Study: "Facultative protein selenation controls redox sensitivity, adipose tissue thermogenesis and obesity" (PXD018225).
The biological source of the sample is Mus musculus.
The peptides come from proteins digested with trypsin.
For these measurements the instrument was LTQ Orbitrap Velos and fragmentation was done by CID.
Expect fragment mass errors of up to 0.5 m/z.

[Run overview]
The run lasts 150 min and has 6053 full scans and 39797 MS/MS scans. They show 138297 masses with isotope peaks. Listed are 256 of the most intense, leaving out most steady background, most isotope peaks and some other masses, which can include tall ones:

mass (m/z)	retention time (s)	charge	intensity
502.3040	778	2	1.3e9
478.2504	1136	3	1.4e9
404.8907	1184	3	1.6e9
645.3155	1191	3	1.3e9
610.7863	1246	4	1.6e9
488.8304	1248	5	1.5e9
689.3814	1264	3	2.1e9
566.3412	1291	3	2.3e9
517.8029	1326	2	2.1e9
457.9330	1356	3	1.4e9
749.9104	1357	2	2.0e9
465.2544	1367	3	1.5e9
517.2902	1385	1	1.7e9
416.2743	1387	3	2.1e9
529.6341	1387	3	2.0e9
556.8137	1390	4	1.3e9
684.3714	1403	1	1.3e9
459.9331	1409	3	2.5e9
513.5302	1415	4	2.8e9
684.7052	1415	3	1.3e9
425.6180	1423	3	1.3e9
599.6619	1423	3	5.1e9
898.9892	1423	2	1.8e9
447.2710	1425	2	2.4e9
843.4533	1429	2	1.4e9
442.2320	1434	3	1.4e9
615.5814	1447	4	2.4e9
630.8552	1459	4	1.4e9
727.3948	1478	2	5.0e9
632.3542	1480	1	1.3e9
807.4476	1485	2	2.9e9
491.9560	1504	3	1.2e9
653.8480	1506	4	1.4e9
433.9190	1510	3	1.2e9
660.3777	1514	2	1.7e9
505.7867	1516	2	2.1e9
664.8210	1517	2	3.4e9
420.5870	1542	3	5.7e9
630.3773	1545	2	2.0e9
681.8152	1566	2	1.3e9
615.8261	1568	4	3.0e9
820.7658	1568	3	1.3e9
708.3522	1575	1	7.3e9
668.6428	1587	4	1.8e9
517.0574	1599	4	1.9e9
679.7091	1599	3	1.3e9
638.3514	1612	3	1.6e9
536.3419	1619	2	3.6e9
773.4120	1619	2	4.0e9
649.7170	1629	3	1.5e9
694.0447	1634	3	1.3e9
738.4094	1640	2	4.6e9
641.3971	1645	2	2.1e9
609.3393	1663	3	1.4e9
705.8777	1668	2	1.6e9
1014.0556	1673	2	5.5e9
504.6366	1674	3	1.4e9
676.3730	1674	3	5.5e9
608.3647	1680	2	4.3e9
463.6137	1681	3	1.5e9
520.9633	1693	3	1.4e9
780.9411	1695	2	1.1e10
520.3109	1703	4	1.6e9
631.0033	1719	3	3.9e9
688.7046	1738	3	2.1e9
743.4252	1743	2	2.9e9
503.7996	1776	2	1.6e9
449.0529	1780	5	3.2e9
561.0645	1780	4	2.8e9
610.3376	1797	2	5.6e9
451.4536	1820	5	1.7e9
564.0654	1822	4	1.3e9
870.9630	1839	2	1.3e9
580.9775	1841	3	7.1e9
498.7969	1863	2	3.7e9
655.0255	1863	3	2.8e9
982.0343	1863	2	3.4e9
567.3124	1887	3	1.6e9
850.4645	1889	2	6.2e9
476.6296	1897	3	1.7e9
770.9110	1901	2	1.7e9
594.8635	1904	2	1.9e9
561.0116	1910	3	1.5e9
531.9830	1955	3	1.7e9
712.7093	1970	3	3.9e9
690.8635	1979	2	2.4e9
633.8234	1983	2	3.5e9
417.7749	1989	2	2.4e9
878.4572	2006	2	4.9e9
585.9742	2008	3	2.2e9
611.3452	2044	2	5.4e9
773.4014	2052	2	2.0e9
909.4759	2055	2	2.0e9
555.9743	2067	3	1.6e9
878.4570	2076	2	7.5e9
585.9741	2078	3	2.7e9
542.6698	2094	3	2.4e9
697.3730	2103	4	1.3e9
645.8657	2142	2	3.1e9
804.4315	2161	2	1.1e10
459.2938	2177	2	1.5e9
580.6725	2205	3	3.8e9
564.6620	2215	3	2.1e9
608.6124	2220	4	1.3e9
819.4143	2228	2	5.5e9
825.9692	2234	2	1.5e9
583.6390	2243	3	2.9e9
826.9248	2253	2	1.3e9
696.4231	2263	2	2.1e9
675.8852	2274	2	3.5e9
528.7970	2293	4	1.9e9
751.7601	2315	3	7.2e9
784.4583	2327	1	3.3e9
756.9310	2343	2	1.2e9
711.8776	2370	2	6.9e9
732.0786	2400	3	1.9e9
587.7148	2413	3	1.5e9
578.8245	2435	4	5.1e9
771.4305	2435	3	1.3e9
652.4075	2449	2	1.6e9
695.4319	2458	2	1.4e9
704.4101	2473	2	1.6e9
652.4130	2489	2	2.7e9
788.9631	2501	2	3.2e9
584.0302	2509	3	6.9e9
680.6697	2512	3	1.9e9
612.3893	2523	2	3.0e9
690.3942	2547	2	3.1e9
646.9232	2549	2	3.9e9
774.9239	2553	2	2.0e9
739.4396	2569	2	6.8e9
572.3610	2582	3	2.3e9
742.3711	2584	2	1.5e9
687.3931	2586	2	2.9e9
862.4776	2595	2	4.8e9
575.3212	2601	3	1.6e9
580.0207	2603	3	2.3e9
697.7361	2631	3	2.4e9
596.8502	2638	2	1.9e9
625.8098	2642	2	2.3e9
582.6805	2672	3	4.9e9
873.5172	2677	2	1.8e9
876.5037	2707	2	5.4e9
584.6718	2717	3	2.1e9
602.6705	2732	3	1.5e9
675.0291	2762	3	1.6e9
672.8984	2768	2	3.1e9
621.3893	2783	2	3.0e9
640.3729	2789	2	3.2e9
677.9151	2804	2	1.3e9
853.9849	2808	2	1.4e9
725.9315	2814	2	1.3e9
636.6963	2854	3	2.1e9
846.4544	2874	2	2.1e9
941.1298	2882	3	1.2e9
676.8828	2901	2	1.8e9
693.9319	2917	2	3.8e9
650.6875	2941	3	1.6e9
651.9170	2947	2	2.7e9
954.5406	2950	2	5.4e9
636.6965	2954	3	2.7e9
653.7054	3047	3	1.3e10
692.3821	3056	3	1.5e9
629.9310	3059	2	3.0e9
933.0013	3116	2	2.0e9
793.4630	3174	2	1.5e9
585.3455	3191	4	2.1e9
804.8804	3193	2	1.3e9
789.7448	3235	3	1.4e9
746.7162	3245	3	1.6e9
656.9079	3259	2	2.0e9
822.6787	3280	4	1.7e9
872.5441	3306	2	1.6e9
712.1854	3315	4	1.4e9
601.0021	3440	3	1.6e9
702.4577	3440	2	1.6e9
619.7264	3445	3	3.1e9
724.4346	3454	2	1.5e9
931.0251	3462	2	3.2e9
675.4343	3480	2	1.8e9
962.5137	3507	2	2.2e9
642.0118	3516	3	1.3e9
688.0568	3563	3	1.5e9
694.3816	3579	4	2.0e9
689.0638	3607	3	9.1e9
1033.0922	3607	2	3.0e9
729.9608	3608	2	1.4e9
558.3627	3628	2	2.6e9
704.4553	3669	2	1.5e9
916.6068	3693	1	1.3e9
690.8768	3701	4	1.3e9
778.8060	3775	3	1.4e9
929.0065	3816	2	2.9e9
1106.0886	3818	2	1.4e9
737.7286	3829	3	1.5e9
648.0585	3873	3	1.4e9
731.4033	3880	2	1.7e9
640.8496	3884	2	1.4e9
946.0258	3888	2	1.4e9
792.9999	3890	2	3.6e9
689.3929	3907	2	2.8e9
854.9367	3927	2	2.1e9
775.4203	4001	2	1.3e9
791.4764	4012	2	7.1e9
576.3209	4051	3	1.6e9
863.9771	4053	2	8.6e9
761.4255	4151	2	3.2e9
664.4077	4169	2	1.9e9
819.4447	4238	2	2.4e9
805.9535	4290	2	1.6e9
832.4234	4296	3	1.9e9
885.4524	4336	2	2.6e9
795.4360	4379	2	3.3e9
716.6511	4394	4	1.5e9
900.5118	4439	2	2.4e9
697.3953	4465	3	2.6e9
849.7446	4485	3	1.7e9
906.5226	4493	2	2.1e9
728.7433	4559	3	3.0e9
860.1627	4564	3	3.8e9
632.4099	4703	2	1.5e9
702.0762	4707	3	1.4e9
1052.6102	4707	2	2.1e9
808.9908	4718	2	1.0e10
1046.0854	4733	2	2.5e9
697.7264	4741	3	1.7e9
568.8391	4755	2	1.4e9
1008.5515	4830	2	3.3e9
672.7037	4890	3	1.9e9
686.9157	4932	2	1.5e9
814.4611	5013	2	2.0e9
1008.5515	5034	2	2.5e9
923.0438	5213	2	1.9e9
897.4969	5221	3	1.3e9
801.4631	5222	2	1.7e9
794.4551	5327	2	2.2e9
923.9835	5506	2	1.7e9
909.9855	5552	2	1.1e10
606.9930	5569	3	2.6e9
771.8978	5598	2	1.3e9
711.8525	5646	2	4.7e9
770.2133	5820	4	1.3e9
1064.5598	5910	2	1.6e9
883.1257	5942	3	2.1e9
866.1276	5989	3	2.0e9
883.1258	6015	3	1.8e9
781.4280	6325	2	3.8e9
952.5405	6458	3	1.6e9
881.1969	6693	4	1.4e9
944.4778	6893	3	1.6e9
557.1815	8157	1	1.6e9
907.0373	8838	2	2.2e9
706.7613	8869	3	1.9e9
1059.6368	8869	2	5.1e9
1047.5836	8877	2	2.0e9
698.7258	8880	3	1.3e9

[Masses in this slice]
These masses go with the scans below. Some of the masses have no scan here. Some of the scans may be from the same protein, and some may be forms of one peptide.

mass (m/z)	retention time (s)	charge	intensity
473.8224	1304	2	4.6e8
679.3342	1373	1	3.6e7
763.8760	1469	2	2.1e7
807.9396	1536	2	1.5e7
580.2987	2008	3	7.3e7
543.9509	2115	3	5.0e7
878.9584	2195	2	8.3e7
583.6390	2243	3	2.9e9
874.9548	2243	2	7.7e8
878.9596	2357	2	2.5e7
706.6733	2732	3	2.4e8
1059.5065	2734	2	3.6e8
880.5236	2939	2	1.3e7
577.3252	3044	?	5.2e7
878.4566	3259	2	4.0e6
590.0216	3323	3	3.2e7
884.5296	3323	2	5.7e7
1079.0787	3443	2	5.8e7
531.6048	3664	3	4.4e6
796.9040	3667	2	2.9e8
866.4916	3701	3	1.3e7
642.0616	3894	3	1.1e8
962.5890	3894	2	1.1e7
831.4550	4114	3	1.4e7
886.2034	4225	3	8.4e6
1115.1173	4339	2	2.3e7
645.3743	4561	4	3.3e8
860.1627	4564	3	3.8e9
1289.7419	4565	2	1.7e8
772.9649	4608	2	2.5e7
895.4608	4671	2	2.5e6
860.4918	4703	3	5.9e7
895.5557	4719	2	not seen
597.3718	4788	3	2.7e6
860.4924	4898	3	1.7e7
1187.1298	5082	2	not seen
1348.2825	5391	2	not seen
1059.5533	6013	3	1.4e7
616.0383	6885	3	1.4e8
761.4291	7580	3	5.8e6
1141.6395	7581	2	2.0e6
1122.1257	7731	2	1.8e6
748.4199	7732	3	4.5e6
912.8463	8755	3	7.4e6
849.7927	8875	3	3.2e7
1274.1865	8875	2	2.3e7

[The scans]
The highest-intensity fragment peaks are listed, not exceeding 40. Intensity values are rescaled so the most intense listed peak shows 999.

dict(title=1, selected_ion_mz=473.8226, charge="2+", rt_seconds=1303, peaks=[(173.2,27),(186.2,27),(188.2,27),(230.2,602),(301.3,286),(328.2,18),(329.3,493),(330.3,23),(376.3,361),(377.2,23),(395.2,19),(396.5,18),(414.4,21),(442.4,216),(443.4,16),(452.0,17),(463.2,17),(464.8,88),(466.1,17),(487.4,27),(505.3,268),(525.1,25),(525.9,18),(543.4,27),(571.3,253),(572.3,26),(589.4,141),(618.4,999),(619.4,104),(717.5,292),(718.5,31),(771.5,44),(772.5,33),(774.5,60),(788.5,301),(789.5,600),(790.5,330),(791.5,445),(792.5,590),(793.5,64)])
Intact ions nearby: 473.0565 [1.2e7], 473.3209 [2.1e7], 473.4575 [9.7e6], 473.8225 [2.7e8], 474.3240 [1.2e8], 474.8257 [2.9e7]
Peaks accounted for: no assignments
Top candidate: unidentified

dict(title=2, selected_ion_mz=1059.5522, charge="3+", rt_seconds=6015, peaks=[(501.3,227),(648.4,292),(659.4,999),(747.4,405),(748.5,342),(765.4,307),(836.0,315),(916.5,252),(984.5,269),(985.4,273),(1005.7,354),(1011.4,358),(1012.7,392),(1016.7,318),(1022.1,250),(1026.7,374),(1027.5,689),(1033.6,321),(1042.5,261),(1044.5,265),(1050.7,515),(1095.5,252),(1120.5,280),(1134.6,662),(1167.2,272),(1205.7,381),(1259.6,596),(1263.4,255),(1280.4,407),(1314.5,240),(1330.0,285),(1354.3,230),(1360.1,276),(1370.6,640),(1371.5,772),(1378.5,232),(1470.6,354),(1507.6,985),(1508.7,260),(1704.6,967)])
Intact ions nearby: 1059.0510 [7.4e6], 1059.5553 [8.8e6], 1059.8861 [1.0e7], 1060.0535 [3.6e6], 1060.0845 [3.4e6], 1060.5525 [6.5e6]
Peaks accounted for: y4 659.4; y6 +EQ 916.5; y8 +FA 1134.6; y20^2 1263.4; b5 765.4; b8 +PEE 1120.5; b10 +EE 1378.5; b11 +E 1507.6; b16^2 1022.1; b17^2 +F 1095.5; b20^2 +AEQ 1259.6; b5-H2O 747.4; b11 13C 1508.7
Top candidate: (+229.16)-STFSLPEEEEEPEPLVFAEQPSVK(+229.16), strong, 90%

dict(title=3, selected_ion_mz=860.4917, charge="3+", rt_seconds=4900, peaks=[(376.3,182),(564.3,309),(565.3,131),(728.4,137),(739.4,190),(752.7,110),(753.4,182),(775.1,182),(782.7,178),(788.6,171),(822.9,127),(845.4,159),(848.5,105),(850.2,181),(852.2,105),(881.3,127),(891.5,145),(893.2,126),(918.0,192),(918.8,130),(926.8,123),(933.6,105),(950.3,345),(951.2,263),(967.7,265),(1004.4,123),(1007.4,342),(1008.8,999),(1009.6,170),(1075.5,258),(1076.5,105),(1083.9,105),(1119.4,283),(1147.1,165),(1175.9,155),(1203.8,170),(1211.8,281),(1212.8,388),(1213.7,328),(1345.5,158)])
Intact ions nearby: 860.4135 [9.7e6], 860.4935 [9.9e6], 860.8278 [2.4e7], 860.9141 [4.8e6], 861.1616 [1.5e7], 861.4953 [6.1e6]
Peaks accounted for: y4 564.3; y10^2 753.4; y11^2 +A 788.6; y12^2 +I 845.4; y13^2 +Y 926.8; y16^2 +QGE 1083.9; y17^2 +A 1119.4; b5 728.4; b6 +Y 891.5; b7 +I 1004.4; b8 +A 1075.5; b14^2 1008.8; b16^2 +IY 1147.1; y4 13C 565.3; b8 13C 1076.5
Top candidate: (+229.16)-LAQGEYIAPEK(+229.16)IEN(+0.98)IYLR, very strong, 98%

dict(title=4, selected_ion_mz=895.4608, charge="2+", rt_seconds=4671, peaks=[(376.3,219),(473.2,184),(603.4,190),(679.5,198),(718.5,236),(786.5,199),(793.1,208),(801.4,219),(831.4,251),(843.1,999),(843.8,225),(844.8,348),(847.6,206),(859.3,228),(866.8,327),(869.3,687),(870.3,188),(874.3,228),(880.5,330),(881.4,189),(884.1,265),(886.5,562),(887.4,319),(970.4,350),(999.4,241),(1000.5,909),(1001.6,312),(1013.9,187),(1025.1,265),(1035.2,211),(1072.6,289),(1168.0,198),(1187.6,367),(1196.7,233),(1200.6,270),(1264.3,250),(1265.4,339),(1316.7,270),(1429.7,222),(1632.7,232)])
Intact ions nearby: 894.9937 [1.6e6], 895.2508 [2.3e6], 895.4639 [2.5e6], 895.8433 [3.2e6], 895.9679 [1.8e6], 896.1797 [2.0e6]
Peaks accounted for: y6 718.5; y9 +C(+125.05)IQ 1187.6; y10 +E 1316.7; y11 +I 1429.7; b3 +(+229.16)-MIE 603.4; b4 +C(+125.05) 831.4; b6 +IQ 1072.6; b7 +Q 1200.6; precursor-H2O^2 886.5
Top candidate: (+229.16)-MIEC(+125.05)IQQLSQSR, very strong, 98%

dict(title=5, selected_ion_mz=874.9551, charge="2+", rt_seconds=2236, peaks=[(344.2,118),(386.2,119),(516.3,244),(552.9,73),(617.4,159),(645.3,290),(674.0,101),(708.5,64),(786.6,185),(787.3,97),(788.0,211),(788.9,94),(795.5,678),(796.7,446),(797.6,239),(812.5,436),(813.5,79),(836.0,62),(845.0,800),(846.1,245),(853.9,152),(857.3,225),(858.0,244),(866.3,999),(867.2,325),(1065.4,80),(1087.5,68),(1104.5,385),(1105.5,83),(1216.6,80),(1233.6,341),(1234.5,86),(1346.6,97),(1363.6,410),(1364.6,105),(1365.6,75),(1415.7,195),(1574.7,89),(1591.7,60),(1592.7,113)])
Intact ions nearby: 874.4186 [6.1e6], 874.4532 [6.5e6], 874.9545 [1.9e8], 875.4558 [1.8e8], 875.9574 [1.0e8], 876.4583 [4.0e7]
Peaks accounted for: y3 +LC(+125.05)R 516.3; y4 +E 645.3; y8 1065.4; y11 +GLQ 1363.6; b1 +(+229.16)-R 386.2; b8 1104.5; b8^2 552.9; b9 +E 1233.6; b9^2 617.4; b10 +L 1346.6; b11 +C(+125.05) 1574.7; b11^2 788.0; b8-NH3 1087.5; b9-NH3 1216.6; precursor-H2O^2 866.3; b8 13C 1105.5; b9 13C 1234.5; y11 13C 1364.6
Top candidate: (+229.16)-RGLQGSFEELC(+125.05)R, very strong, 99%

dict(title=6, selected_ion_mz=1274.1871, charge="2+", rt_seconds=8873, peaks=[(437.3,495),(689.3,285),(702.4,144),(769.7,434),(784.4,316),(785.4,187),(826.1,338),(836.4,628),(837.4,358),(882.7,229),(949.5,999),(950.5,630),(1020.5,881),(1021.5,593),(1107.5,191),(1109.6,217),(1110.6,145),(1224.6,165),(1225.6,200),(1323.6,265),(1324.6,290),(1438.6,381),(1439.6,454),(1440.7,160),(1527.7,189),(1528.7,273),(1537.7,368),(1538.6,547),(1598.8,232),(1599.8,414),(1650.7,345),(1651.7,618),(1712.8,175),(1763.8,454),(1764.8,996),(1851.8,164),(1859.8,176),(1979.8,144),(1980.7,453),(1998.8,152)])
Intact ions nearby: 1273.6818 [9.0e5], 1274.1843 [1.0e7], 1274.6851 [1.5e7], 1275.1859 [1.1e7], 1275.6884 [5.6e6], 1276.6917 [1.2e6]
Peaks accounted for: y4 437.3; y7 +SFL 784.4; y10 +VLI 1109.6; y11 +D 1224.6; y13 +TD 1440.7; y14 +S 1527.7; y15 +A 1598.8; b5 689.3; b6 +F 836.4; b7 +I 949.5; b8 +A 1020.5; b9 +S 1107.5; b11 +TD 1323.6; b12 +D 1438.6; b13 +V 1537.7; b14 +L 1650.7; b15 +I 1763.8; y7 13C 785.4; b6 13C 837.4; b7 13C 950.5; b8 13C 1021.5; y10 13C 1110.6
Top candidate: (+229.16)-ATESAFIASTDDVLISFLPLAH, very strong, 99%

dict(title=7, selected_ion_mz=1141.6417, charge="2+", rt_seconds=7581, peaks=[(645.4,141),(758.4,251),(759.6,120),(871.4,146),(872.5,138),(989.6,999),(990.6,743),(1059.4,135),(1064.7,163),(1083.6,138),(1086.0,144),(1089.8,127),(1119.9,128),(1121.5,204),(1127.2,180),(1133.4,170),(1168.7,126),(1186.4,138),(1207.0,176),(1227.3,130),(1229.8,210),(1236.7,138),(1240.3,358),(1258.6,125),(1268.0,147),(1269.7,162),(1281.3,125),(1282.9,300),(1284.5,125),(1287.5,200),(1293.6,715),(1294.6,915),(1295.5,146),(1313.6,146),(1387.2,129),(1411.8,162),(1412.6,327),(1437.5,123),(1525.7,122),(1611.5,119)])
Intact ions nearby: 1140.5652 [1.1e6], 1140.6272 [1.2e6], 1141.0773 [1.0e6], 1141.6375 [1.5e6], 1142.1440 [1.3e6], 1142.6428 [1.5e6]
Peaks accounted for: y6 989.6; y10 1411.8; b4 645.4; b5 +I 758.4; b6 +L 871.4; b10 1293.6; b5 13C 759.6; y6 13C 990.6
Top candidate: (+229.16)-LNMGILGSYDPQQIFK(+229.16), strong, 90%

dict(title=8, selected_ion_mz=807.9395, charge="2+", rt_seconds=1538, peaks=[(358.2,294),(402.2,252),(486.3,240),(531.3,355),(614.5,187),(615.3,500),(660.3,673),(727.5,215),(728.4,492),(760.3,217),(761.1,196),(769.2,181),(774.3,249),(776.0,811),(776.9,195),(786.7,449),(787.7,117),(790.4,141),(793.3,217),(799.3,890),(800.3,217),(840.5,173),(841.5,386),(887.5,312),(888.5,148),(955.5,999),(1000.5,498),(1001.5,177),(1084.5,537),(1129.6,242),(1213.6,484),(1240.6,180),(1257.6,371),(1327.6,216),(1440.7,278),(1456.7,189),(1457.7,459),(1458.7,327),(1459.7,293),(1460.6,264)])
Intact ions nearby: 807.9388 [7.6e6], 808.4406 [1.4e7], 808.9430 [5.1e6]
Peaks accounted for: y3 +NLR 402.2; y4 +E 531.3; y5 +E 660.3; y6 +N 774.3; y7 +L 887.5; y8 +L 1000.5; y9 +Q(+0.98) 1129.6; y10 +Q 1257.6; b1 +(+229.16)-Q 358.2; b2 +Q 486.3; b3 +Q(+0.98) 615.3; b4 +L 728.4; b5 +L 841.5; b6 +N 955.5; b7 +E 1084.5; b8 +E 1213.6; b9 +N 1327.6; b10 +L 1440.7; y10-NH3 1240.6; precursor-H2O^2 799.3; y7 13C 888.5; y8 13C 1001.5
Top candidate: (+229.16)-QQQ(+0.98)LLNEENLR, strong, 95%

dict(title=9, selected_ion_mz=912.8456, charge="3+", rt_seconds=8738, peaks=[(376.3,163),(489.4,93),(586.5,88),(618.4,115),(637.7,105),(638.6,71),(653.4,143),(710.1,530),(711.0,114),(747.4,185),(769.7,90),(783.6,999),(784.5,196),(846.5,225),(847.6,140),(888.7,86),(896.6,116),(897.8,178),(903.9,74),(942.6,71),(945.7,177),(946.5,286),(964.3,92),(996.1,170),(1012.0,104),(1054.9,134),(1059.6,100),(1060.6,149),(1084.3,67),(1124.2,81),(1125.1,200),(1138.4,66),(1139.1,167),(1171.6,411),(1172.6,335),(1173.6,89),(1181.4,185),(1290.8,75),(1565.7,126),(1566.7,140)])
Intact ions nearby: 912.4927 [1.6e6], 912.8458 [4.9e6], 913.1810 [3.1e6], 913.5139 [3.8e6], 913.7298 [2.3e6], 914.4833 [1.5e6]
Peaks accounted for: y1 +K(+229.16) 376.3; y2 +I 489.4; y3 +E 618.4; y4 +E 747.4; y5 +V 846.5; y8 +PEV 1171.6; y8^2 586.5; b6^2 653.4; b7^2 +L 710.1; b8 +F 1565.7; b8^2 783.6; b10^2 +PE 896.6; b13^2 +VVE 1060.6; b14^2 +E 1125.1; b15^2 +I 1181.4; y6 or b11^2 945.7; y5 13C 847.6; y8 13C 1172.6; b8 13C 1566.7
Top candidate: (+229.16)-DK(+229.16)VFC(+125.05)ELFPEVVEEIK(+229.16), very strong, 99%

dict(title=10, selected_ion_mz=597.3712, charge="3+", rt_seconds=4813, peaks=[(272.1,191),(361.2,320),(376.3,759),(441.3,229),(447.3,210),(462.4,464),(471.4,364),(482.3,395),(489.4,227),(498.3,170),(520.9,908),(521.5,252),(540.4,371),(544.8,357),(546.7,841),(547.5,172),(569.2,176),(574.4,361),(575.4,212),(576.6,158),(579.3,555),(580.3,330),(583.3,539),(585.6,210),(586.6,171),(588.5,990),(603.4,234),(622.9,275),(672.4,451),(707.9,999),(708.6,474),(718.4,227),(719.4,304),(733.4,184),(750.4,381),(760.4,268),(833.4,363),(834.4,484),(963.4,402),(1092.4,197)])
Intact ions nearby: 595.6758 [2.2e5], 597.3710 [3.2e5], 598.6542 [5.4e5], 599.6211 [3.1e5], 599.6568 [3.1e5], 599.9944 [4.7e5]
Peaks accounted for: y1 +K(+229.16) 376.3; y2 +L 489.4; y3 +N 603.4; y4 +F 750.4; y6^2 +LV 482.3; b8^2 520.9; b11^2 +FNL 707.9; y4-NH3 733.4; b7-H2O^2 462.4; b2 or b7^2 471.4
Top candidate: (+229.16)-QLAAQSLVFNLK(+229.16), very strong, 99%

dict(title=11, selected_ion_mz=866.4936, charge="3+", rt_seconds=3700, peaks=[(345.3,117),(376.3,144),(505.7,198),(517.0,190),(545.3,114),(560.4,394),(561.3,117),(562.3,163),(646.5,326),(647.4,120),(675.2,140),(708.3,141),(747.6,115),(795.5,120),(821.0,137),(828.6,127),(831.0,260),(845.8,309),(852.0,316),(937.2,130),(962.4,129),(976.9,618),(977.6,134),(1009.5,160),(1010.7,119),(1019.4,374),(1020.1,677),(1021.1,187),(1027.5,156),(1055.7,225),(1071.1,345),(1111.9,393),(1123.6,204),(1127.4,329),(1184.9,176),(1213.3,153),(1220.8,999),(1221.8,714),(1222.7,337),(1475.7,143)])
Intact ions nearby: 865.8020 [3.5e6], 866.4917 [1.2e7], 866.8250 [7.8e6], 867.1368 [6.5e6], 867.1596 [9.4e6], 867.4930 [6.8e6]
Peaks accounted for: y1 +K(+229.16) 376.3; y3 +AL 560.4; y4 +D 675.2; y5^2 +K(+229.16) 517.0; y10^2 828.6; y13^2 +PAQ 976.9; y14^2 +T 1027.5; y16^2 +LS 1127.4; b1 +(+229.16)-D 345.3; b3 +LS 545.3; b4 +T 646.5; b13^2 962.4; b14^2 +D 1019.4; b16^2 +AL 1111.9; y3 13C 561.3; b4 13C 647.4
Top candidate: (+229.16)-DLSTPAQYSLMEK(+229.16)DALK(+229.16), very strong, 99%

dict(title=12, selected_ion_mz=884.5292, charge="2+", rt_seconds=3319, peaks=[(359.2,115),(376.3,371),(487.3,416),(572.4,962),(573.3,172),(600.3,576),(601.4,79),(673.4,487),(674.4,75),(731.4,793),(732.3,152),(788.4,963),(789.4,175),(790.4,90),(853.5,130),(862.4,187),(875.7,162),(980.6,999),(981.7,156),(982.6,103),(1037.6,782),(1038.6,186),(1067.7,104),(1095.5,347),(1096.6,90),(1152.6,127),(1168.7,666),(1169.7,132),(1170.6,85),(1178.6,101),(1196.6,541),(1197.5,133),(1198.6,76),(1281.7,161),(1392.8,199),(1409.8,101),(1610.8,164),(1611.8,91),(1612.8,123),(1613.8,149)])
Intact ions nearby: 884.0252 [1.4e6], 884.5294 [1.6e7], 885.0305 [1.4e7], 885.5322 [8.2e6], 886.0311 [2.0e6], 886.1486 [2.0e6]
Peaks accounted for: y1 +K(+229.16) 376.3; y4 +TPV 673.4; y7 +PPI 980.6; y8 +G 1037.6; y9 +M 1168.7; y10 +I 1281.7; y11 +Q 1409.8; b1 +(+229.16)-E 359.2; b2 +Q 487.3; b3 +I 600.3; b4 +M 731.4; b5 +G 788.4; b8 +PPI 1095.5; b9 +T 1196.6; b11 +PV 1392.8; b9-H2O 1178.6; y3 or a3 572.4; precursor-H2O^2 875.7; b3 13C 601.4; y4 13C 674.4; b4 13C 732.3; b5 13C 789.4; y7 13C 981.7; y8 13C 1038.6; b8 13C 1096.6; y9 13C 1169.7; b9 13C 1197.5
Top candidate: (+229.16)-EQIMGPPITPVK(+229.16), very strong, 99%

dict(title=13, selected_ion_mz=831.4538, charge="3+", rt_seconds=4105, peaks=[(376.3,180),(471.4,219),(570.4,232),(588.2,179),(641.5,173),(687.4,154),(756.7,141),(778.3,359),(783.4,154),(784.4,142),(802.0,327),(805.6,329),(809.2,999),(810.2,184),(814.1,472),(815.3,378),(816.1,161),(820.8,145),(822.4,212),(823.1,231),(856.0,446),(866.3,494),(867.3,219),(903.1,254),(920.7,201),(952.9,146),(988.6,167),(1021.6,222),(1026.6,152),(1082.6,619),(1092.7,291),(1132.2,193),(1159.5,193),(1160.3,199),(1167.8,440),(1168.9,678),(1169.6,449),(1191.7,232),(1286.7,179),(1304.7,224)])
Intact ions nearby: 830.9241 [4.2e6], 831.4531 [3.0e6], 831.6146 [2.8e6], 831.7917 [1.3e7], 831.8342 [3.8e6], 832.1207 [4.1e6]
Peaks accounted for: y6 866.3; y14^2 952.9; y15^2 +A 988.6; y17^2 +GM 1082.6; b4 588.2; b5 +V 687.4; b11^2 756.7; b12^2 +D 814.1; b14^2 +NV 920.7; b17^2 +C(+125.05)YS 1159.5; b4-H2O 570.4; y6 13C 867.3
Top candidate: (+229.16)-VGMAVGSPLLK(+229.16)DNVC(+125.05)YSR, very strong, 99%

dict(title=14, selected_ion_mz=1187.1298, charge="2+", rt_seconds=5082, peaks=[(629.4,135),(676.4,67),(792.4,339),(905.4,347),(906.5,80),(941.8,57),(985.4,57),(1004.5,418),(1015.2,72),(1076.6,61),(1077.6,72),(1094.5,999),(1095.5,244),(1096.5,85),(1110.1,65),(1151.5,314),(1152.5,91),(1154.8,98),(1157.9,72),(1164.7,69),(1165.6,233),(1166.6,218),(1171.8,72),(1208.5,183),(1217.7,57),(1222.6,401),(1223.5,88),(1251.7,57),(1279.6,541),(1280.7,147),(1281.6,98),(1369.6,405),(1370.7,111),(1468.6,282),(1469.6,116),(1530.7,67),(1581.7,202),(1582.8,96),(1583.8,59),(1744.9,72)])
Peaks accounted for: y3 +NWK(+229.16) 676.4; y7 1094.5; y8 +A 1165.6; y9 +G 1222.6; y10 +F 1369.6; y11 +V 1468.6; y12 +I 1581.7; y13 +Y 1744.9; y15^2 +FH 1015.2; b3 +(+229.16)-DFH 629.4; b4 +Y 792.4; b5 +I 905.4; b6 +V 1004.5; b7 +F 1151.5; b8 +G 1208.5; b9 +A 1279.6; y7-H2O 1076.6; y7-NH3 1077.6; a9 1251.7; b5 13C 906.5; y7 13C 1095.5; b7 13C 1152.5; y8 13C 1166.6; y9 13C 1223.5; b9 13C 1280.7; y10 13C 1370.7; y11 13C 1469.6; y12 13C 1582.8
Top candidate: (+229.16)-DFHYIVFGAPGTYNWK(+229.16), very strong, 99%

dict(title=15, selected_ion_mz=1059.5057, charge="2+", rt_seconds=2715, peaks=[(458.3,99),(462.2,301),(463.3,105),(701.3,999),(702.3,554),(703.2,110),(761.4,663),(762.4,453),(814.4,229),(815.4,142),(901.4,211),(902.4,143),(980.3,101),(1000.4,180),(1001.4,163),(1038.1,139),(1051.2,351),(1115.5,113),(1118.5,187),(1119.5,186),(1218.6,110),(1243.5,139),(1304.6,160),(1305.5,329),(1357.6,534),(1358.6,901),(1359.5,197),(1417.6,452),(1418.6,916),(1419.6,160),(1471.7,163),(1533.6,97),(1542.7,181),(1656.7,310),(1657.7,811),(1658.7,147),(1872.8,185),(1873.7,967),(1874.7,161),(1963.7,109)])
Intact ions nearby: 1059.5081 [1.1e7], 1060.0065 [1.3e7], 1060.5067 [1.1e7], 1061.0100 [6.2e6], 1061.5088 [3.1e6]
Peaks accounted for: y4 462.2; y7 +LAD 761.4; y10 +NQD 1118.5; y12 +SV 1304.6; y13 +L 1417.6; b1 +(+229.16)-C(+125.05) 458.3; b3 +QD 701.3; b4 +L 814.4; b5 +S 901.4; b6 +V 1000.4; b9 +NQD 1357.6; b12 +LAD 1656.7; b14 +TD 1872.8; y4 13C 463.3; b3 13C 702.3; b4 13C 815.4; b5 13C 902.4
Top candidate: (+229.16)-C(+125.05)QDLSVNQDLADTDAR, very strong, 99%

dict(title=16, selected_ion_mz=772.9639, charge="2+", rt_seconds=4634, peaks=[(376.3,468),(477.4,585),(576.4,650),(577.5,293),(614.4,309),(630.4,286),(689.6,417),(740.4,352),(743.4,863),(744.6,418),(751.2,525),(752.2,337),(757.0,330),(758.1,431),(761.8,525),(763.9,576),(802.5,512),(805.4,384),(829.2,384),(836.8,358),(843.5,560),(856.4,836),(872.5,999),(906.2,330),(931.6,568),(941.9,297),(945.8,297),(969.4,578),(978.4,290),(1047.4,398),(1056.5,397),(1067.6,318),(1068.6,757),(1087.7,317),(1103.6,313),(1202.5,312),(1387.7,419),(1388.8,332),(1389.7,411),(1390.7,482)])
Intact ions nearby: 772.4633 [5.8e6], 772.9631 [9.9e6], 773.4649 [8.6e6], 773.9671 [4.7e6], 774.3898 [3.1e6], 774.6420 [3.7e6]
Peaks accounted for: y1 +K(+229.16) 376.3; y3 +SL 576.4; y4 +I 689.6; y5 +I 802.5; y6 +E 931.6; y8 +GV 1087.7; b3 +(+229.16)-C(+125.05)GV 614.4; b4 +E 743.4; b5 +I 856.4; b6 +I 969.4; b7 +S 1056.5; precursor-H2O^2 763.9; y3 13C 577.5
Top candidate: (+229.16)-C(+125.05)GVEIISLK(+229.16), very strong, 99%

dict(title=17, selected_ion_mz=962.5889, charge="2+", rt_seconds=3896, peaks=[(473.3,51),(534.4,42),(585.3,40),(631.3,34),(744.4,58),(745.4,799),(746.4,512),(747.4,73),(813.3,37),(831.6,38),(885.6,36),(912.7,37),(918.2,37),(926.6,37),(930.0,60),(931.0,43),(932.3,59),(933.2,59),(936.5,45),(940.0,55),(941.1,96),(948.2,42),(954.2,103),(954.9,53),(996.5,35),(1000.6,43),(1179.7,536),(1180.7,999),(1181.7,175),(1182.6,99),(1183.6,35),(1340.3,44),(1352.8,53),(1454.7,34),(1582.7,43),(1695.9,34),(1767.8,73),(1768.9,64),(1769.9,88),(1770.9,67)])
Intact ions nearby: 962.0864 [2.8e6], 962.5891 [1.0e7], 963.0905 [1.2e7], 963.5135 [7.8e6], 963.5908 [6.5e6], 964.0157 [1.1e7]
Peaks accounted for: y3 +TGK(+229.16) 534.4; y5 +PN 745.4; b3 +(+229.16)-ILE 585.3; b8 1179.7; y4-NH3 631.3
Top candidate: (+229.16)-ILELLRPDPNTGK(+229.16), strong, 90%

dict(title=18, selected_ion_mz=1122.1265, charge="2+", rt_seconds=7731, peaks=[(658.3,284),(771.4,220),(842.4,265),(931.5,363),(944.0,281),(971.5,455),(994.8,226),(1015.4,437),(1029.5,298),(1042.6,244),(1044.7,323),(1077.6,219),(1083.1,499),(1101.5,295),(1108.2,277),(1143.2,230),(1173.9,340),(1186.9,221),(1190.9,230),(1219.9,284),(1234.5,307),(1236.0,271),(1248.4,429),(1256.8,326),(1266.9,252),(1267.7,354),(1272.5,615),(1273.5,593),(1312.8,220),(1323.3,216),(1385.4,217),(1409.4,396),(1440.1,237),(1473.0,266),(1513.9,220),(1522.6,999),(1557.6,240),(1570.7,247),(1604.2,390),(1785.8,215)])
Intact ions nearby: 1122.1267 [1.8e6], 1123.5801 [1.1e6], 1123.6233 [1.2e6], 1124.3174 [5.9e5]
Peaks accounted for: y7 931.5; y8 +I 1044.7; y9 +C(+125.05) 1272.5; y14 1785.8; b4 658.3; b5 +L 771.4; b6 +A 842.4; b7 +E 971.5; b9 +C(+125.05)I 1312.8; y9 13C 1273.5
Top candidate: (+229.16)-EVAELAEC(+125.05)IGSGLIQK(+229.16), very strong, 99%

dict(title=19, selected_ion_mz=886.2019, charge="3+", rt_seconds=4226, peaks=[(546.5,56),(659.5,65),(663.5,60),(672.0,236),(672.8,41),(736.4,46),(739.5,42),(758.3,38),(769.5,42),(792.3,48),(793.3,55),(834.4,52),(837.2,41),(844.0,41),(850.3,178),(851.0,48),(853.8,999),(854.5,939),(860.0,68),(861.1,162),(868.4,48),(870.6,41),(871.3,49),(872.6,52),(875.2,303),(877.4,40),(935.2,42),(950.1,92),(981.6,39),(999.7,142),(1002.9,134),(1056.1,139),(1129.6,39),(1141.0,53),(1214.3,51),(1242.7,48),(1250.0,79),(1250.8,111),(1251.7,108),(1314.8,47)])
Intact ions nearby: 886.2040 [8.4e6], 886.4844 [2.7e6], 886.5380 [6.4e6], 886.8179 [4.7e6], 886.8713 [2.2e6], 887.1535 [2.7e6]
Peaks accounted for: y3 +GLK(+229.16) 546.5; y4 +L 659.5; y10 1314.8; b5 870.6; b7^2 +K(+229.16)D 672.0; b8^2 +E 736.4; b13^2 999.7; b14^2 +L 1056.1
Top candidate: (+229.16)-LLREEK(+229.16)DELGEQVLGLK(+229.16), very strong, 99%

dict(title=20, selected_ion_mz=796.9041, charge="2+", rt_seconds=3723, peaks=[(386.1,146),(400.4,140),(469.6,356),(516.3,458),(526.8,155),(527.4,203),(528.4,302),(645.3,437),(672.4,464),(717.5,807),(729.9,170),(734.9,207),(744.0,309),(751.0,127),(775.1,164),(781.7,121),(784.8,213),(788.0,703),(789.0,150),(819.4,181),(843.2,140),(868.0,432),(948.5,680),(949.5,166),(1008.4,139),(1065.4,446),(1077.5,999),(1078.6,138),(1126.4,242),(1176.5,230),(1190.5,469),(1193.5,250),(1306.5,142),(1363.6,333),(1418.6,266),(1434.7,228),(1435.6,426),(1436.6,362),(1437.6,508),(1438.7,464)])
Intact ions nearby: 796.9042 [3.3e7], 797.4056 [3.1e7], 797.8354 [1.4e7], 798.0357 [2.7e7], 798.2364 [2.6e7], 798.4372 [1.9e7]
Compared with scan 5, the neutral mass is about 156.10 Da lighter. Recurring here: scan 5's y3, y4 and y8. Moved by the same mass: scan 5's b8 to 948.5 (b7 here), b9 to 1077.5 (b8 here), b10 to 1190.5 (b9 here), b11 to 1418.6 (b10 here).
Peaks accounted for: y3 +LC(+125.05)R 516.3; y4 +E 645.3; y7 +SFE 1008.4; y8 +G 1065.4; y9 +Q 1193.5; y10 +L 1306.5; b2 +(+229.16)-GL 400.4; b3 +Q 528.4; b5 +GS 672.4; b6 +F 819.4; b7 +E 948.5; b8 +E 1077.5; b9 +L 1190.5; b10 +C(+125.05) 1418.6; y2-NH3 386.1; y9-NH3 1176.5; precursor-H2O^2 788.0; b7 13C 949.5; b8 13C 1078.6
Top candidate: (+229.16)-GLQGSFEELC(+125.05)R, very strong, 99%

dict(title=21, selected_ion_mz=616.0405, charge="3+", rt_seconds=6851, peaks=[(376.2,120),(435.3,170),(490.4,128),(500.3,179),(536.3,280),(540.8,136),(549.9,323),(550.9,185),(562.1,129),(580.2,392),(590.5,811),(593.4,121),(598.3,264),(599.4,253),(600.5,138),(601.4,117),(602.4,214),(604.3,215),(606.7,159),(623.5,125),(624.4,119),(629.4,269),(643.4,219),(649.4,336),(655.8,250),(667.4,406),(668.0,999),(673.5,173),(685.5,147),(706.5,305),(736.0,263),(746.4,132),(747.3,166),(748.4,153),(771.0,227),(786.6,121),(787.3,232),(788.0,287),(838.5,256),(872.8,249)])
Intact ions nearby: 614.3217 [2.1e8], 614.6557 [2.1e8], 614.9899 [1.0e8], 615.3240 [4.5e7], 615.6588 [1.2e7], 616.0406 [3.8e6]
Peaks accounted for: y3 +FLR 435.3; y4 +T 536.3; y5 +L 649.4; y11^2 602.4; y13^2 +AA 673.5; b5 643.4; b10^2 549.9; b12^2 +VL 655.8; b13^2 +T 706.5; b11-H2O^2 590.5
Top candidate: (+229.16)-ITGAAPVSATVLTFLR, strong, 90%

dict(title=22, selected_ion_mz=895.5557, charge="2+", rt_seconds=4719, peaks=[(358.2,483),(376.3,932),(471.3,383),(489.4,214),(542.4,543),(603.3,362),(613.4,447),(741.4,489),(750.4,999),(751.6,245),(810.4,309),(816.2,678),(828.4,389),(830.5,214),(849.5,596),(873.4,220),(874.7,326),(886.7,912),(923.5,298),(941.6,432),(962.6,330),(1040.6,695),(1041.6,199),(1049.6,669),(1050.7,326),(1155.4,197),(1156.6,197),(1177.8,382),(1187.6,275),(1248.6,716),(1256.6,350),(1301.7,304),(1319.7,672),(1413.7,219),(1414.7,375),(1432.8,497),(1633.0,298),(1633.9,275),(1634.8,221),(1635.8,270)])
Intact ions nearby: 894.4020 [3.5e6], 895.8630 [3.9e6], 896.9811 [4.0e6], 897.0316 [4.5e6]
Same neutral mass as scan 10, in a different charge state, but 2 min earlier. Shared peaks include scan 10's y1, y2, y3 and y4.
Peaks accounted for: y1 +K(+229.16) 376.3; y2 +L 489.4; y3 +N 603.3; y4 +F 750.4; y5 +V 849.5; y6 +L 962.6; y7 +S 1049.6; y8 +Q 1177.8; y9 +A 1248.6; y10 +A 1319.7; y11 +L 1432.8; b1 +(+229.16)-Q 358.2; b2 +L 471.3; b3 +A 542.4; b4 +A 613.4; b5 +Q 741.4; b6 +S 828.4; b7 +L 941.6; b8 +V 1040.6; b9 +F 1187.6; b10 +N 1301.7; b11 +L 1414.7; b6-H2O 810.4; b7-H2O 923.5; precursor-H2O^2 886.7; y4 13C 751.6; b8 13C 1041.6; y7 13C 1050.7
Top candidate: (+229.16)-QLAAQSLVFNLK(+229.16), very strong, 99%

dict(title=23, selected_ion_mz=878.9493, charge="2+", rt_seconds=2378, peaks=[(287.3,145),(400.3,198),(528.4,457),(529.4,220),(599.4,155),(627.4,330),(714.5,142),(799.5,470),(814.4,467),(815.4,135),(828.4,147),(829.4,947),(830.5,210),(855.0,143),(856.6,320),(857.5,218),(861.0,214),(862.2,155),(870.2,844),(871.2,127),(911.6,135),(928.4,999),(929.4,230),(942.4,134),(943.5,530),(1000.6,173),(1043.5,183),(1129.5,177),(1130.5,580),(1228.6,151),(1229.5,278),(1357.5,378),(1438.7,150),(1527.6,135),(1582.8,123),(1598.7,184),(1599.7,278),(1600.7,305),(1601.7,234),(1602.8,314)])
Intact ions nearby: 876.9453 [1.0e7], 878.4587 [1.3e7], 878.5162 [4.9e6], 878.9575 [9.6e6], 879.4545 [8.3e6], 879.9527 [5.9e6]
Peaks accounted for: y7 814.4; y8 +N(+0.98) 929.4; y9 +N 1043.5; y10 +S 1130.5; y11 +V 1229.5; y12 +Q 1357.5; b1 +(+229.16)-G 287.3; b2 +I 400.3; b3 +Q 528.4; b4 +V 627.4; b5 +S 714.5; b6 +N 828.4; b7 +N(+0.98) 943.5; b8 +G 1000.6; b11 +PC(+125.05)L 1438.7; b13 +GS 1582.8; a4 599.4; precursor-H2O^2 870.2; y7 13C 815.4
Top candidate: (+229.16)-GIQVSNN(+0.98)GPC(+125.05)LGSR, moderate, 75%; alternatively (+229.16)-GIQVSN(+0.98)NGPC(+125.05)LGSR, very weak, 20%
Same sequence; the site is what is uncertain.

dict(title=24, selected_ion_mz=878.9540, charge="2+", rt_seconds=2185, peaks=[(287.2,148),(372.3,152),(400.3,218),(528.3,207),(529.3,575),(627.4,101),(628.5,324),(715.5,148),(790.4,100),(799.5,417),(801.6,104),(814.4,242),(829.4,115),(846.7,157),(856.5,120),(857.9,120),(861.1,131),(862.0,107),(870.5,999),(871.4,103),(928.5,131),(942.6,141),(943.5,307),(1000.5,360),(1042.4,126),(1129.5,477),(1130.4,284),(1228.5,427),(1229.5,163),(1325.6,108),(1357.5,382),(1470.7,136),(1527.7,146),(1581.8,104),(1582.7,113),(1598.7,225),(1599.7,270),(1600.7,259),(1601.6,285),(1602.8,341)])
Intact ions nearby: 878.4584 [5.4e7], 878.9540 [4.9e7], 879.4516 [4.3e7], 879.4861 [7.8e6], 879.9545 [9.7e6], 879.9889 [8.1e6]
Peaks accounted for: y7 814.4; y8 +N 928.5; y9 +N 1042.4; y10 +S 1129.5; y11 +V 1228.5; y12 +Q(+0.98) 1357.5; y13 +I 1470.7; b1 +(+229.16)-G 287.2; b2 +I 400.3; b3 +Q(+0.98) 529.3; b4 +V 628.5; b5 +S 715.5; b6 +N 829.4; b7 +N 943.5; b8 +G 1000.5; b10 +PC(+125.05) 1325.6; b13 +LGS 1582.7; a2 372.3; y10 13C 1130.4; y11 13C 1229.5
Top candidate: (+229.16)-GIQ(+0.98)VSNNGPC(+125.05)LGSR, very strong, 98%

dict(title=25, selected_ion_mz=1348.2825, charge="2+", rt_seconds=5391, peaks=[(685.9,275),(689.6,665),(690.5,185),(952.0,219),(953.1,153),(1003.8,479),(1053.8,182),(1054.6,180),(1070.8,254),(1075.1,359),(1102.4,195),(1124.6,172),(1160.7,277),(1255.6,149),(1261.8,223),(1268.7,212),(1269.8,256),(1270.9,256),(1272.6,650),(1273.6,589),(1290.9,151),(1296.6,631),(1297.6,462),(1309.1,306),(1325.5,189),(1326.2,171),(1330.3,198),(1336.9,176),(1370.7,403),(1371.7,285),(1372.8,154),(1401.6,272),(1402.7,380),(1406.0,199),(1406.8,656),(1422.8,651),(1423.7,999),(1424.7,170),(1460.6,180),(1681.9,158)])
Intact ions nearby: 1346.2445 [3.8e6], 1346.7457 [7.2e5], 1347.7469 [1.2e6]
Peaks accounted for: y4 689.6; y10 1272.6; y18^2 1075.1; b11 1422.8; b17^2 1003.8; y10-NH3 1255.6; y4 13C 690.5; y10 13C 1273.6
Top candidate: (+229.16)-STEAPLIIRPDSGNPLDTVLK(+229.16) as its M+1 isotope, weak, 60%; alternatively another sequence or form, weak, 40%

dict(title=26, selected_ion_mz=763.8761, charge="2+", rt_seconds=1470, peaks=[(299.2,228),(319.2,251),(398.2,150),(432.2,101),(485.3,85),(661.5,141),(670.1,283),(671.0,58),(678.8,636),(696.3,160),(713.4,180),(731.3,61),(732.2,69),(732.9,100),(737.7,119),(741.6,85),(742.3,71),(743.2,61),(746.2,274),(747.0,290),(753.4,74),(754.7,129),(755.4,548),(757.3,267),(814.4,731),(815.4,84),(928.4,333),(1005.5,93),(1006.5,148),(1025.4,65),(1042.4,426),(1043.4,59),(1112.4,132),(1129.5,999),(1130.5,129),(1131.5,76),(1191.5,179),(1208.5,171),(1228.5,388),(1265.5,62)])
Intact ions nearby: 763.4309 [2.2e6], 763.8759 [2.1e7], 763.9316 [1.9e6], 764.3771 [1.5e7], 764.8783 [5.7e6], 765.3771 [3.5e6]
Compared with scan 24, this peptide measures about 230.16 Da lighter. Recurring here: that scan's y7, y8, y9, y10 and y11. Shifted by that mass: that scan's b3 to 299.2, b4 to 398.2, b5 to 485.3, b7 to 713.4.
Peaks accounted for: y3 +GSR 319.2; y4 +L 432.2; y6 +PC(+125.05) 757.3; y7 +G 814.4; y8 +N 928.4; y9 +N 1042.4; y10 +S 1129.5; y11 +V 1228.5; y12^2 +Q 678.8; b3 +GIQ 299.2; b4 +V 398.2; b5 +S 485.3; b7 +NN 713.4; b11 1208.5; b12 +G 1265.5; y9-NH3 1025.4; y10-NH3 1112.4; b7-NH3 696.3; b8-NH3 753.4; b11-NH3 1191.5; a8 742.3; precursor-H2O^2 754.7; y7 13C 815.4; y9 13C 1043.4; y10 13C 1130.5
Top candidate: GIQVSNNGPC(+125.05)LGSR, very strong, 99%

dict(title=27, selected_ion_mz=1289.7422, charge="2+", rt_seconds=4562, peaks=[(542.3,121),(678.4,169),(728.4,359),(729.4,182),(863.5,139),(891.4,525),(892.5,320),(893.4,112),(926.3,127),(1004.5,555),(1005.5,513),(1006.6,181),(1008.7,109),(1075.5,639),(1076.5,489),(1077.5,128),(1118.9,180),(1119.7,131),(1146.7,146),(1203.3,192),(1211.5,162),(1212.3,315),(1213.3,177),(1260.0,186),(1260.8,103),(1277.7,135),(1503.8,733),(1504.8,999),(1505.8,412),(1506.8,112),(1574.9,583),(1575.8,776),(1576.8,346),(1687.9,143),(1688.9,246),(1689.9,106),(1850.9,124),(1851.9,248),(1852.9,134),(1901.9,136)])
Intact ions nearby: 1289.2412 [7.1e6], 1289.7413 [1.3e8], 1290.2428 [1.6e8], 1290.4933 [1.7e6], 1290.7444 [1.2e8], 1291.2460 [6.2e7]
Compared with scan 3, the neutral mass is about 0.98 Da lighter. Recurring here: that scan's b5, b6, b7, b8, y13^2 and y17^2.
Peaks accounted for: y5 678.4; y8 +K(+229.16)IE 1277.7; y10 +PE 1503.8; y11 +A 1574.9; y12 +I 1687.9; y13 +Y 1850.9; y13^2 926.3; y17^2 1118.9; b3 +(+229.16)-LAQ 542.3; b5 +GE 728.4; b6 +Y 891.4; b7 +I 1004.5; b8 +A 1075.5; a6 863.5; b5 13C 729.4; b6 13C 892.5; b8 13C 1076.5
Top candidate: (+229.16)-LAQGEYIAPEK(+229.16)IENIYLR, strong, 90%

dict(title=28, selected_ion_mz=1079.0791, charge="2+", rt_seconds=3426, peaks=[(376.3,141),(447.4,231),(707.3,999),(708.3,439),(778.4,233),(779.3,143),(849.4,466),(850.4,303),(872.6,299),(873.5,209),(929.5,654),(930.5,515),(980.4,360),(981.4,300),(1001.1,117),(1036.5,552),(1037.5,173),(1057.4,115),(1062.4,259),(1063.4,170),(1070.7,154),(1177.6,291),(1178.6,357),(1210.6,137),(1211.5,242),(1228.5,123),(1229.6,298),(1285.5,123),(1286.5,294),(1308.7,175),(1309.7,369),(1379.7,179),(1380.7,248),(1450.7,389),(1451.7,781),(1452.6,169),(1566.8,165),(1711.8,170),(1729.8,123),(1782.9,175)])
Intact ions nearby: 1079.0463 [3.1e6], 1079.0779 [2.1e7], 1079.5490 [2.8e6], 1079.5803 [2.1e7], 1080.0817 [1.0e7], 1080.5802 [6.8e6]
Peaks accounted for: y1 +K(+229.16) 376.3; y2 +A 447.4; y6 872.6; y7 +G 929.5; y9 +TF 1177.6; y10 +M 1308.7; y11 +A 1379.7; y12 +A 1450.7; b4 707.3; b5 +A 778.4; b6 +A 849.4; b7 +M 980.4; b9 +TF 1228.5; b10 +G 1285.5; y14-NH3 1711.8; b9-H2O 1210.6; b9-NH3 1211.5; b12-H2O 1451.7; b4 13C 708.3; b5 13C 779.3; b6 13C 850.4; y6 13C 873.5
Top candidate: (+229.16)-AQYDAAMTFGPSQIAK(+229.16), very strong, 99%

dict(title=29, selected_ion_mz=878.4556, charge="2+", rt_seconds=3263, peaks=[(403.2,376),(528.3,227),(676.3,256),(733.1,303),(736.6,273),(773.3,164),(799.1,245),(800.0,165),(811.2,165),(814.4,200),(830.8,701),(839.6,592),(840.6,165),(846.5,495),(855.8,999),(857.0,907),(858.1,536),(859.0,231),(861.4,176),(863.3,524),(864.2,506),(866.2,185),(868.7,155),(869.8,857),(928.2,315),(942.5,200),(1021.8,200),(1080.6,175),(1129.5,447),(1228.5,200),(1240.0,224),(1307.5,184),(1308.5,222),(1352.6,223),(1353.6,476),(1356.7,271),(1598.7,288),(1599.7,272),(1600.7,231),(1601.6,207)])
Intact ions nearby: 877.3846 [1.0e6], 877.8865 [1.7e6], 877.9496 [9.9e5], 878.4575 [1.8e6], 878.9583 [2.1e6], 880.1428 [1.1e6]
Relative to scan 26, this peptide measures about 229.16 Da heavier. The peaks in common include that scan's y7, y8, y10 and y11. Shifted by that mass: that scan's b3 to 528.3, b7 to 942.5.
Peaks accounted for: y7 814.4; y8 +N 928.2; y10 +SN 1129.5; y11 +V 1228.5; y12 +Q 1356.7; b3 +(+229.16)-GIQ 528.3; b7 942.5; b6-NH3 811.2; b10-NH3 1307.5; precursor-H2O^2 869.8
Top candidate: (+229.16)-GIQVSNNGPC(+125.05)LGSR, strong, 90%

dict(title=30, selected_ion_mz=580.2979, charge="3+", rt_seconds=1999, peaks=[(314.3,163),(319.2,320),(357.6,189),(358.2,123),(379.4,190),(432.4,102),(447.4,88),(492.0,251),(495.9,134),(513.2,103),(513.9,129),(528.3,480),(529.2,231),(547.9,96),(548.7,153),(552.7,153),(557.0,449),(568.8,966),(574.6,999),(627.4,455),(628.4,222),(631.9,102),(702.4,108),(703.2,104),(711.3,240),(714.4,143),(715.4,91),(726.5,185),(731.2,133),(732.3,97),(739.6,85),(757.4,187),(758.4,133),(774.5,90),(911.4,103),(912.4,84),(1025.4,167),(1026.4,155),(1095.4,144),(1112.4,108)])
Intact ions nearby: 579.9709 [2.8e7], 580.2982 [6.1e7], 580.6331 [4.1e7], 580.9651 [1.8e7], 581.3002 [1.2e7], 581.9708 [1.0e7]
Peaks accounted for: y3 +GSR 319.2; y4 +L 432.4; y6 +PC(+125.05) 757.4; y6^2 379.4; y8 +N(-17.03)G 911.4; y9 +N 1025.4; y9^2 513.2; y10 +S 1112.4; y10^2 557.0; b3 +(+229.16)-GIQ 528.3; b4 +V 627.4; b5 +S 714.4; b8^2 +NN(-17.03)G 492.0; b12^2 739.6; y8-H2O^2 447.4; y10-NH3 1095.4; y10-H2O^2 547.9; precursor-H2O^3 574.6; b4 13C 628.4
Top candidate: (+229.16)-GIQVSNN(-17.03)GPC(+125.05)LGSR, weak, 40%; alternatively (+229.16)-GIQVSN(-17.03)NGPC(+125.05)LGSR, very weak, 30%; alternatively another sequence or form, very weak, 30%
Same sequence; the site is what is uncertain.

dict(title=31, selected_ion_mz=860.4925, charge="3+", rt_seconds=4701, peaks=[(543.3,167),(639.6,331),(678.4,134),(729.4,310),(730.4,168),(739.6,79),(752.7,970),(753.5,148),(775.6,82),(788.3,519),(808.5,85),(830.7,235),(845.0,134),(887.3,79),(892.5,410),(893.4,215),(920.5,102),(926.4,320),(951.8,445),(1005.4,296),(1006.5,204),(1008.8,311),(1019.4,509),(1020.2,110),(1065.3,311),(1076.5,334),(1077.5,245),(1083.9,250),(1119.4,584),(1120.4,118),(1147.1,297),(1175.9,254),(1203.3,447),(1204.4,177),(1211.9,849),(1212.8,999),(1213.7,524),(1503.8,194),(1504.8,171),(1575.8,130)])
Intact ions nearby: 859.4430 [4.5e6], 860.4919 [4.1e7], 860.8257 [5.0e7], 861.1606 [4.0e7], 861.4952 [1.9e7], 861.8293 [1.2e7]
Same precursor as scan 3, but 3 min earlier. A modification may sit on another residue here, which would move the fragments between the two sites. The peaks in common include that scan's b14^2, b16^2, y11^2, y13^2, y16^2 and y17^2.
Peaks accounted for: y5 678.4; y7 +IE 920.5; y8^2 +K(+229.16) 639.6; y10 +PE 1503.8; y10^2 752.7; y11^2 +A 788.3; y13^2 +YI 926.4; y15^2 +GE 1019.4; y16^2 +Q(+0.98) 1083.9; y17^2 +A 1119.4; b3 +(+229.16)-LAQ(+0.98) 543.3; b5 +GE 729.4; b6 +Y 892.5; b7 +I 1005.4; b8 +A 1076.5; b11^2 +PEK(+229.16) 830.7; b12^2 +I 887.3; b13^2 +E 951.8; b14^2 +N 1008.8; b15^2 +I 1065.3; b16^2 +Y 1147.1; b17^2 +L 1203.3; b5 13C 730.4; b6 13C 893.4; b7 13C 1006.5; b8 13C 1077.5; y10 13C 1504.8
Top candidate: (+229.16)-LAQ(+0.98)GEYIAPEK(+229.16)IENIYLR, strong, 95%

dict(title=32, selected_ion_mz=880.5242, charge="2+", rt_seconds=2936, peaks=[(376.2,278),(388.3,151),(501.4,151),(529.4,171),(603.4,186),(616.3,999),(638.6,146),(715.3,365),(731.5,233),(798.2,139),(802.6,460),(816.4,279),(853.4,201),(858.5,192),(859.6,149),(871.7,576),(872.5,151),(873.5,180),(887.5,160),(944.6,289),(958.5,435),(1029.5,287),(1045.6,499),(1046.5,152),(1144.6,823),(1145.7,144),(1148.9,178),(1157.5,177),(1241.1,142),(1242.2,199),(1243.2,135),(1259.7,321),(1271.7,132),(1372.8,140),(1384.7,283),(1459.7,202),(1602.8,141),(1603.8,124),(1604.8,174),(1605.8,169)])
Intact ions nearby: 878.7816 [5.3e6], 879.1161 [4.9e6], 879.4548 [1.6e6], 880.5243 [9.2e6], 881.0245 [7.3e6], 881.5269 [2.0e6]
Peaks accounted for: y1 +K(+229.16) 376.2; y3 +NI 603.4; y4 +Q 731.5; y5 +A 802.6; y6 +A 873.5; y7 +A 944.6; y8 +T 1045.6; y9 +V 1144.6; y10 +D 1259.7; y11 +I 1372.8; y12 +S 1459.7; b2 +(+229.16)-AS 388.3; b3 +I 501.4; b4 +D 616.3; b5 +V 715.3; b6 +T 816.4; b7 +A 887.5; b8 +A 958.5; b9 +A 1029.5; b10 +Q 1157.5; b11 +N 1271.7; b12 +I 1384.7; precursor-H2O^2 871.7; y8 13C 1046.5; y9 13C 1145.7
Top candidate: (+229.16)-ASIDVTAAAQNIK(+229.16), very strong, 99%

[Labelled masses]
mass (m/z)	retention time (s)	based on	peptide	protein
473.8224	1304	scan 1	unlabelled	-
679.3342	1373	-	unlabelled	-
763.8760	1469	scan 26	GIQVSNNGPC(+125.05)LGSR	Acsl1
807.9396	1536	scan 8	(+229.16)-QQQ(+0.98)LLNEENLR	Atad3a
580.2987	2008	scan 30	(+229.16)-GIQVSNN(-17.03)GPC(+125.05)LGSR (only a guess)	Acsl1, if the peptide is right
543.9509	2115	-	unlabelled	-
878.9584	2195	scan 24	(+229.16)-GIQ(+0.98)VSNNGPC(+125.05)LGSR	Acsl1
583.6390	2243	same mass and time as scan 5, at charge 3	(+229.16)-RGLQGSFEELC(+125.05)R	Acsl1
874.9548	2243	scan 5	(+229.16)-RGLQGSFEELC(+125.05)R	Acsl1
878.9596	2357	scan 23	(+229.16)-GIQVSNN(+0.98)GPC(+125.05)LGSR (site uncertain)	Acsl1
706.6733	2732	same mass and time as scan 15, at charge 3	(+229.16)-C(+125.05)QDLSVNQDLADTDAR	Anxa1
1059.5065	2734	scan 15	(+229.16)-C(+125.05)QDLSVNQDLADTDAR	Anxa1
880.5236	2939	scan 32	(+229.16)-ASIDVTAAAQNIK(+229.16)	Itga6
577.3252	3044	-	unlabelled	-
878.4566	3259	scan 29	(+229.16)-GIQVSNNGPC(+125.05)LGSR	Acsl1
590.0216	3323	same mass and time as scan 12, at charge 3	(+229.16)-EQIMGPPITPVK(+229.16)	Samhd1
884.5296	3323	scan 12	(+229.16)-EQIMGPPITPVK(+229.16)	Samhd1
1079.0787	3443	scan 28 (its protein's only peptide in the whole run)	(+229.16)-AQYDAAMTFGPSQIAK(+229.16)	Arsa (rests on one peptide)
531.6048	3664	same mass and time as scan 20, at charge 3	(+229.16)-GLQGSFEELC(+125.05)R	Acsl1
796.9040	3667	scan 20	(+229.16)-GLQGSFEELC(+125.05)R	Acsl1
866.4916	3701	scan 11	(+229.16)-DLSTPAQYSLMEK(+229.16)DALK(+229.16)	Rab34
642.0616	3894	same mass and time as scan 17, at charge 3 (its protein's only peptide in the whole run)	(+229.16)-ILELLRPDPNTGK(+229.16)	Sf3b3 (rests on one peptide)
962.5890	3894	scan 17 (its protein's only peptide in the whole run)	(+229.16)-ILELLRPDPNTGK(+229.16)	Sf3b3 (rests on one peptide)
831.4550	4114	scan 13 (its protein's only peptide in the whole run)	(+229.16)-VGMAVGSPLLK(+229.16)DNVC(+125.05)YSR	Mrps18a (rests on one peptide)
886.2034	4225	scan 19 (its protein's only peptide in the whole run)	(+229.16)-LLREEK(+229.16)DELGEQVLGLK(+229.16)	Rnf40 (rests on one peptide)
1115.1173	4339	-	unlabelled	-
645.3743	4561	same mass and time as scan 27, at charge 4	(+229.16)-LAQGEYIAPEK(+229.16)IENIYLR	Acsl1
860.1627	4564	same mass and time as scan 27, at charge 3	(+229.16)-LAQGEYIAPEK(+229.16)IENIYLR	Acsl1
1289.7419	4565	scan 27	(+229.16)-LAQGEYIAPEK(+229.16)IENIYLR	Acsl1
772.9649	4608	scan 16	(+229.16)-C(+125.05)GVEIISLK(+229.16)	Acsl1
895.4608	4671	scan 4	(+229.16)-MIEC(+125.05)IQQLSQSR	Samhd1
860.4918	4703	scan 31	(+229.16)-LAQ(+0.98)GEYIAPEK(+229.16)IENIYLR	Acsl1
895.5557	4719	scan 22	(+229.16)-QLAAQSLVFNLK(+229.16)	Ube2j2
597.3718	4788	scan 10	(+229.16)-QLAAQSLVFNLK(+229.16)	Ube2j2
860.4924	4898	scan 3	(+229.16)-LAQGEYIAPEK(+229.16)IEN(+0.98)IYLR	Acsl1
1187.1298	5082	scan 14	(+229.16)-DFHYIVFGAPGTYNWK(+229.16)	Itga6
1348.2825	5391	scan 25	(+229.16)-STEAPLIIRPDSGNPLDTVLK(+229.16) as its M+1 isotope (uncertain)	Nampt, if the peptide is right
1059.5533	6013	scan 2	(+229.16)-STFSLPEEEEEPEPLVFAEQPSVK(+229.16)	Traf7
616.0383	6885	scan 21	(+229.16)-ITGAAPVSATVLTFLR	Acsl1
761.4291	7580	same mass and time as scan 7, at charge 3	(+229.16)-LNMGILGSYDPQQIFK(+229.16)	Traf7
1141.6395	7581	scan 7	(+229.16)-LNMGILGSYDPQQIFK(+229.16)	Traf7
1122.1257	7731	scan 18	(+229.16)-EVAELAEC(+125.05)IGSGLIQK(+229.16)	Acsl1
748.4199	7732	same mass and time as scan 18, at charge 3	(+229.16)-EVAELAEC(+125.05)IGSGLIQK(+229.16)	Acsl1
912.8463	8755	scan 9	(+229.16)-DK(+229.16)VFC(+125.05)ELFPEVVEEIK(+229.16)	Ube2j2
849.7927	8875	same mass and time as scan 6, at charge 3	(+229.16)-ATESAFIASTDDVLISFLPLAH	Acsl1
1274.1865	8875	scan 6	(+229.16)-ATESAFIASTDDVLISFLPLAH	Acsl1

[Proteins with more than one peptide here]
- Scans 2 and 7: 2 peptides of E3 ubiquitin-protein ligase TRAF7 (Traf7, Q922B6). These scans cover residues 29-52 and 296-311 of its 594 residues.
- Scans 3, 5, 6, 16, 18, 20, 21, 23, 24, 26, 27, 29 and 31: 8 peptides of Long-chain-fatty-acid--CoA ligase 1 (Acsl1, P41216). These scans cover residues 100-113, 126-141, 242-250, 304-325, 433-448, 563-580 and 616-627 of its 699 residues. Scan 30 may belong here too.
- Scans 4 and 12: 2 peptides of Deoxynucleoside triphosphate triphosphohydrolase SAMHD1 (Samhd1, Q60710). These scans cover residues 132-143 and 302-313 of its 658 residues.
- Scans 9, 10 and 22: 2 peptides of Ubiquitin-conjugating enzyme E2 J2 (Ube2j2, Q6P073). These scans cover residues 141-168 of its 259 residues.
- Scans 14 and 32: 2 peptides of Integrin alpha-6 (Itga6, Q61739). These scans cover residues 199-214 and 977-989 of its 1091 residues.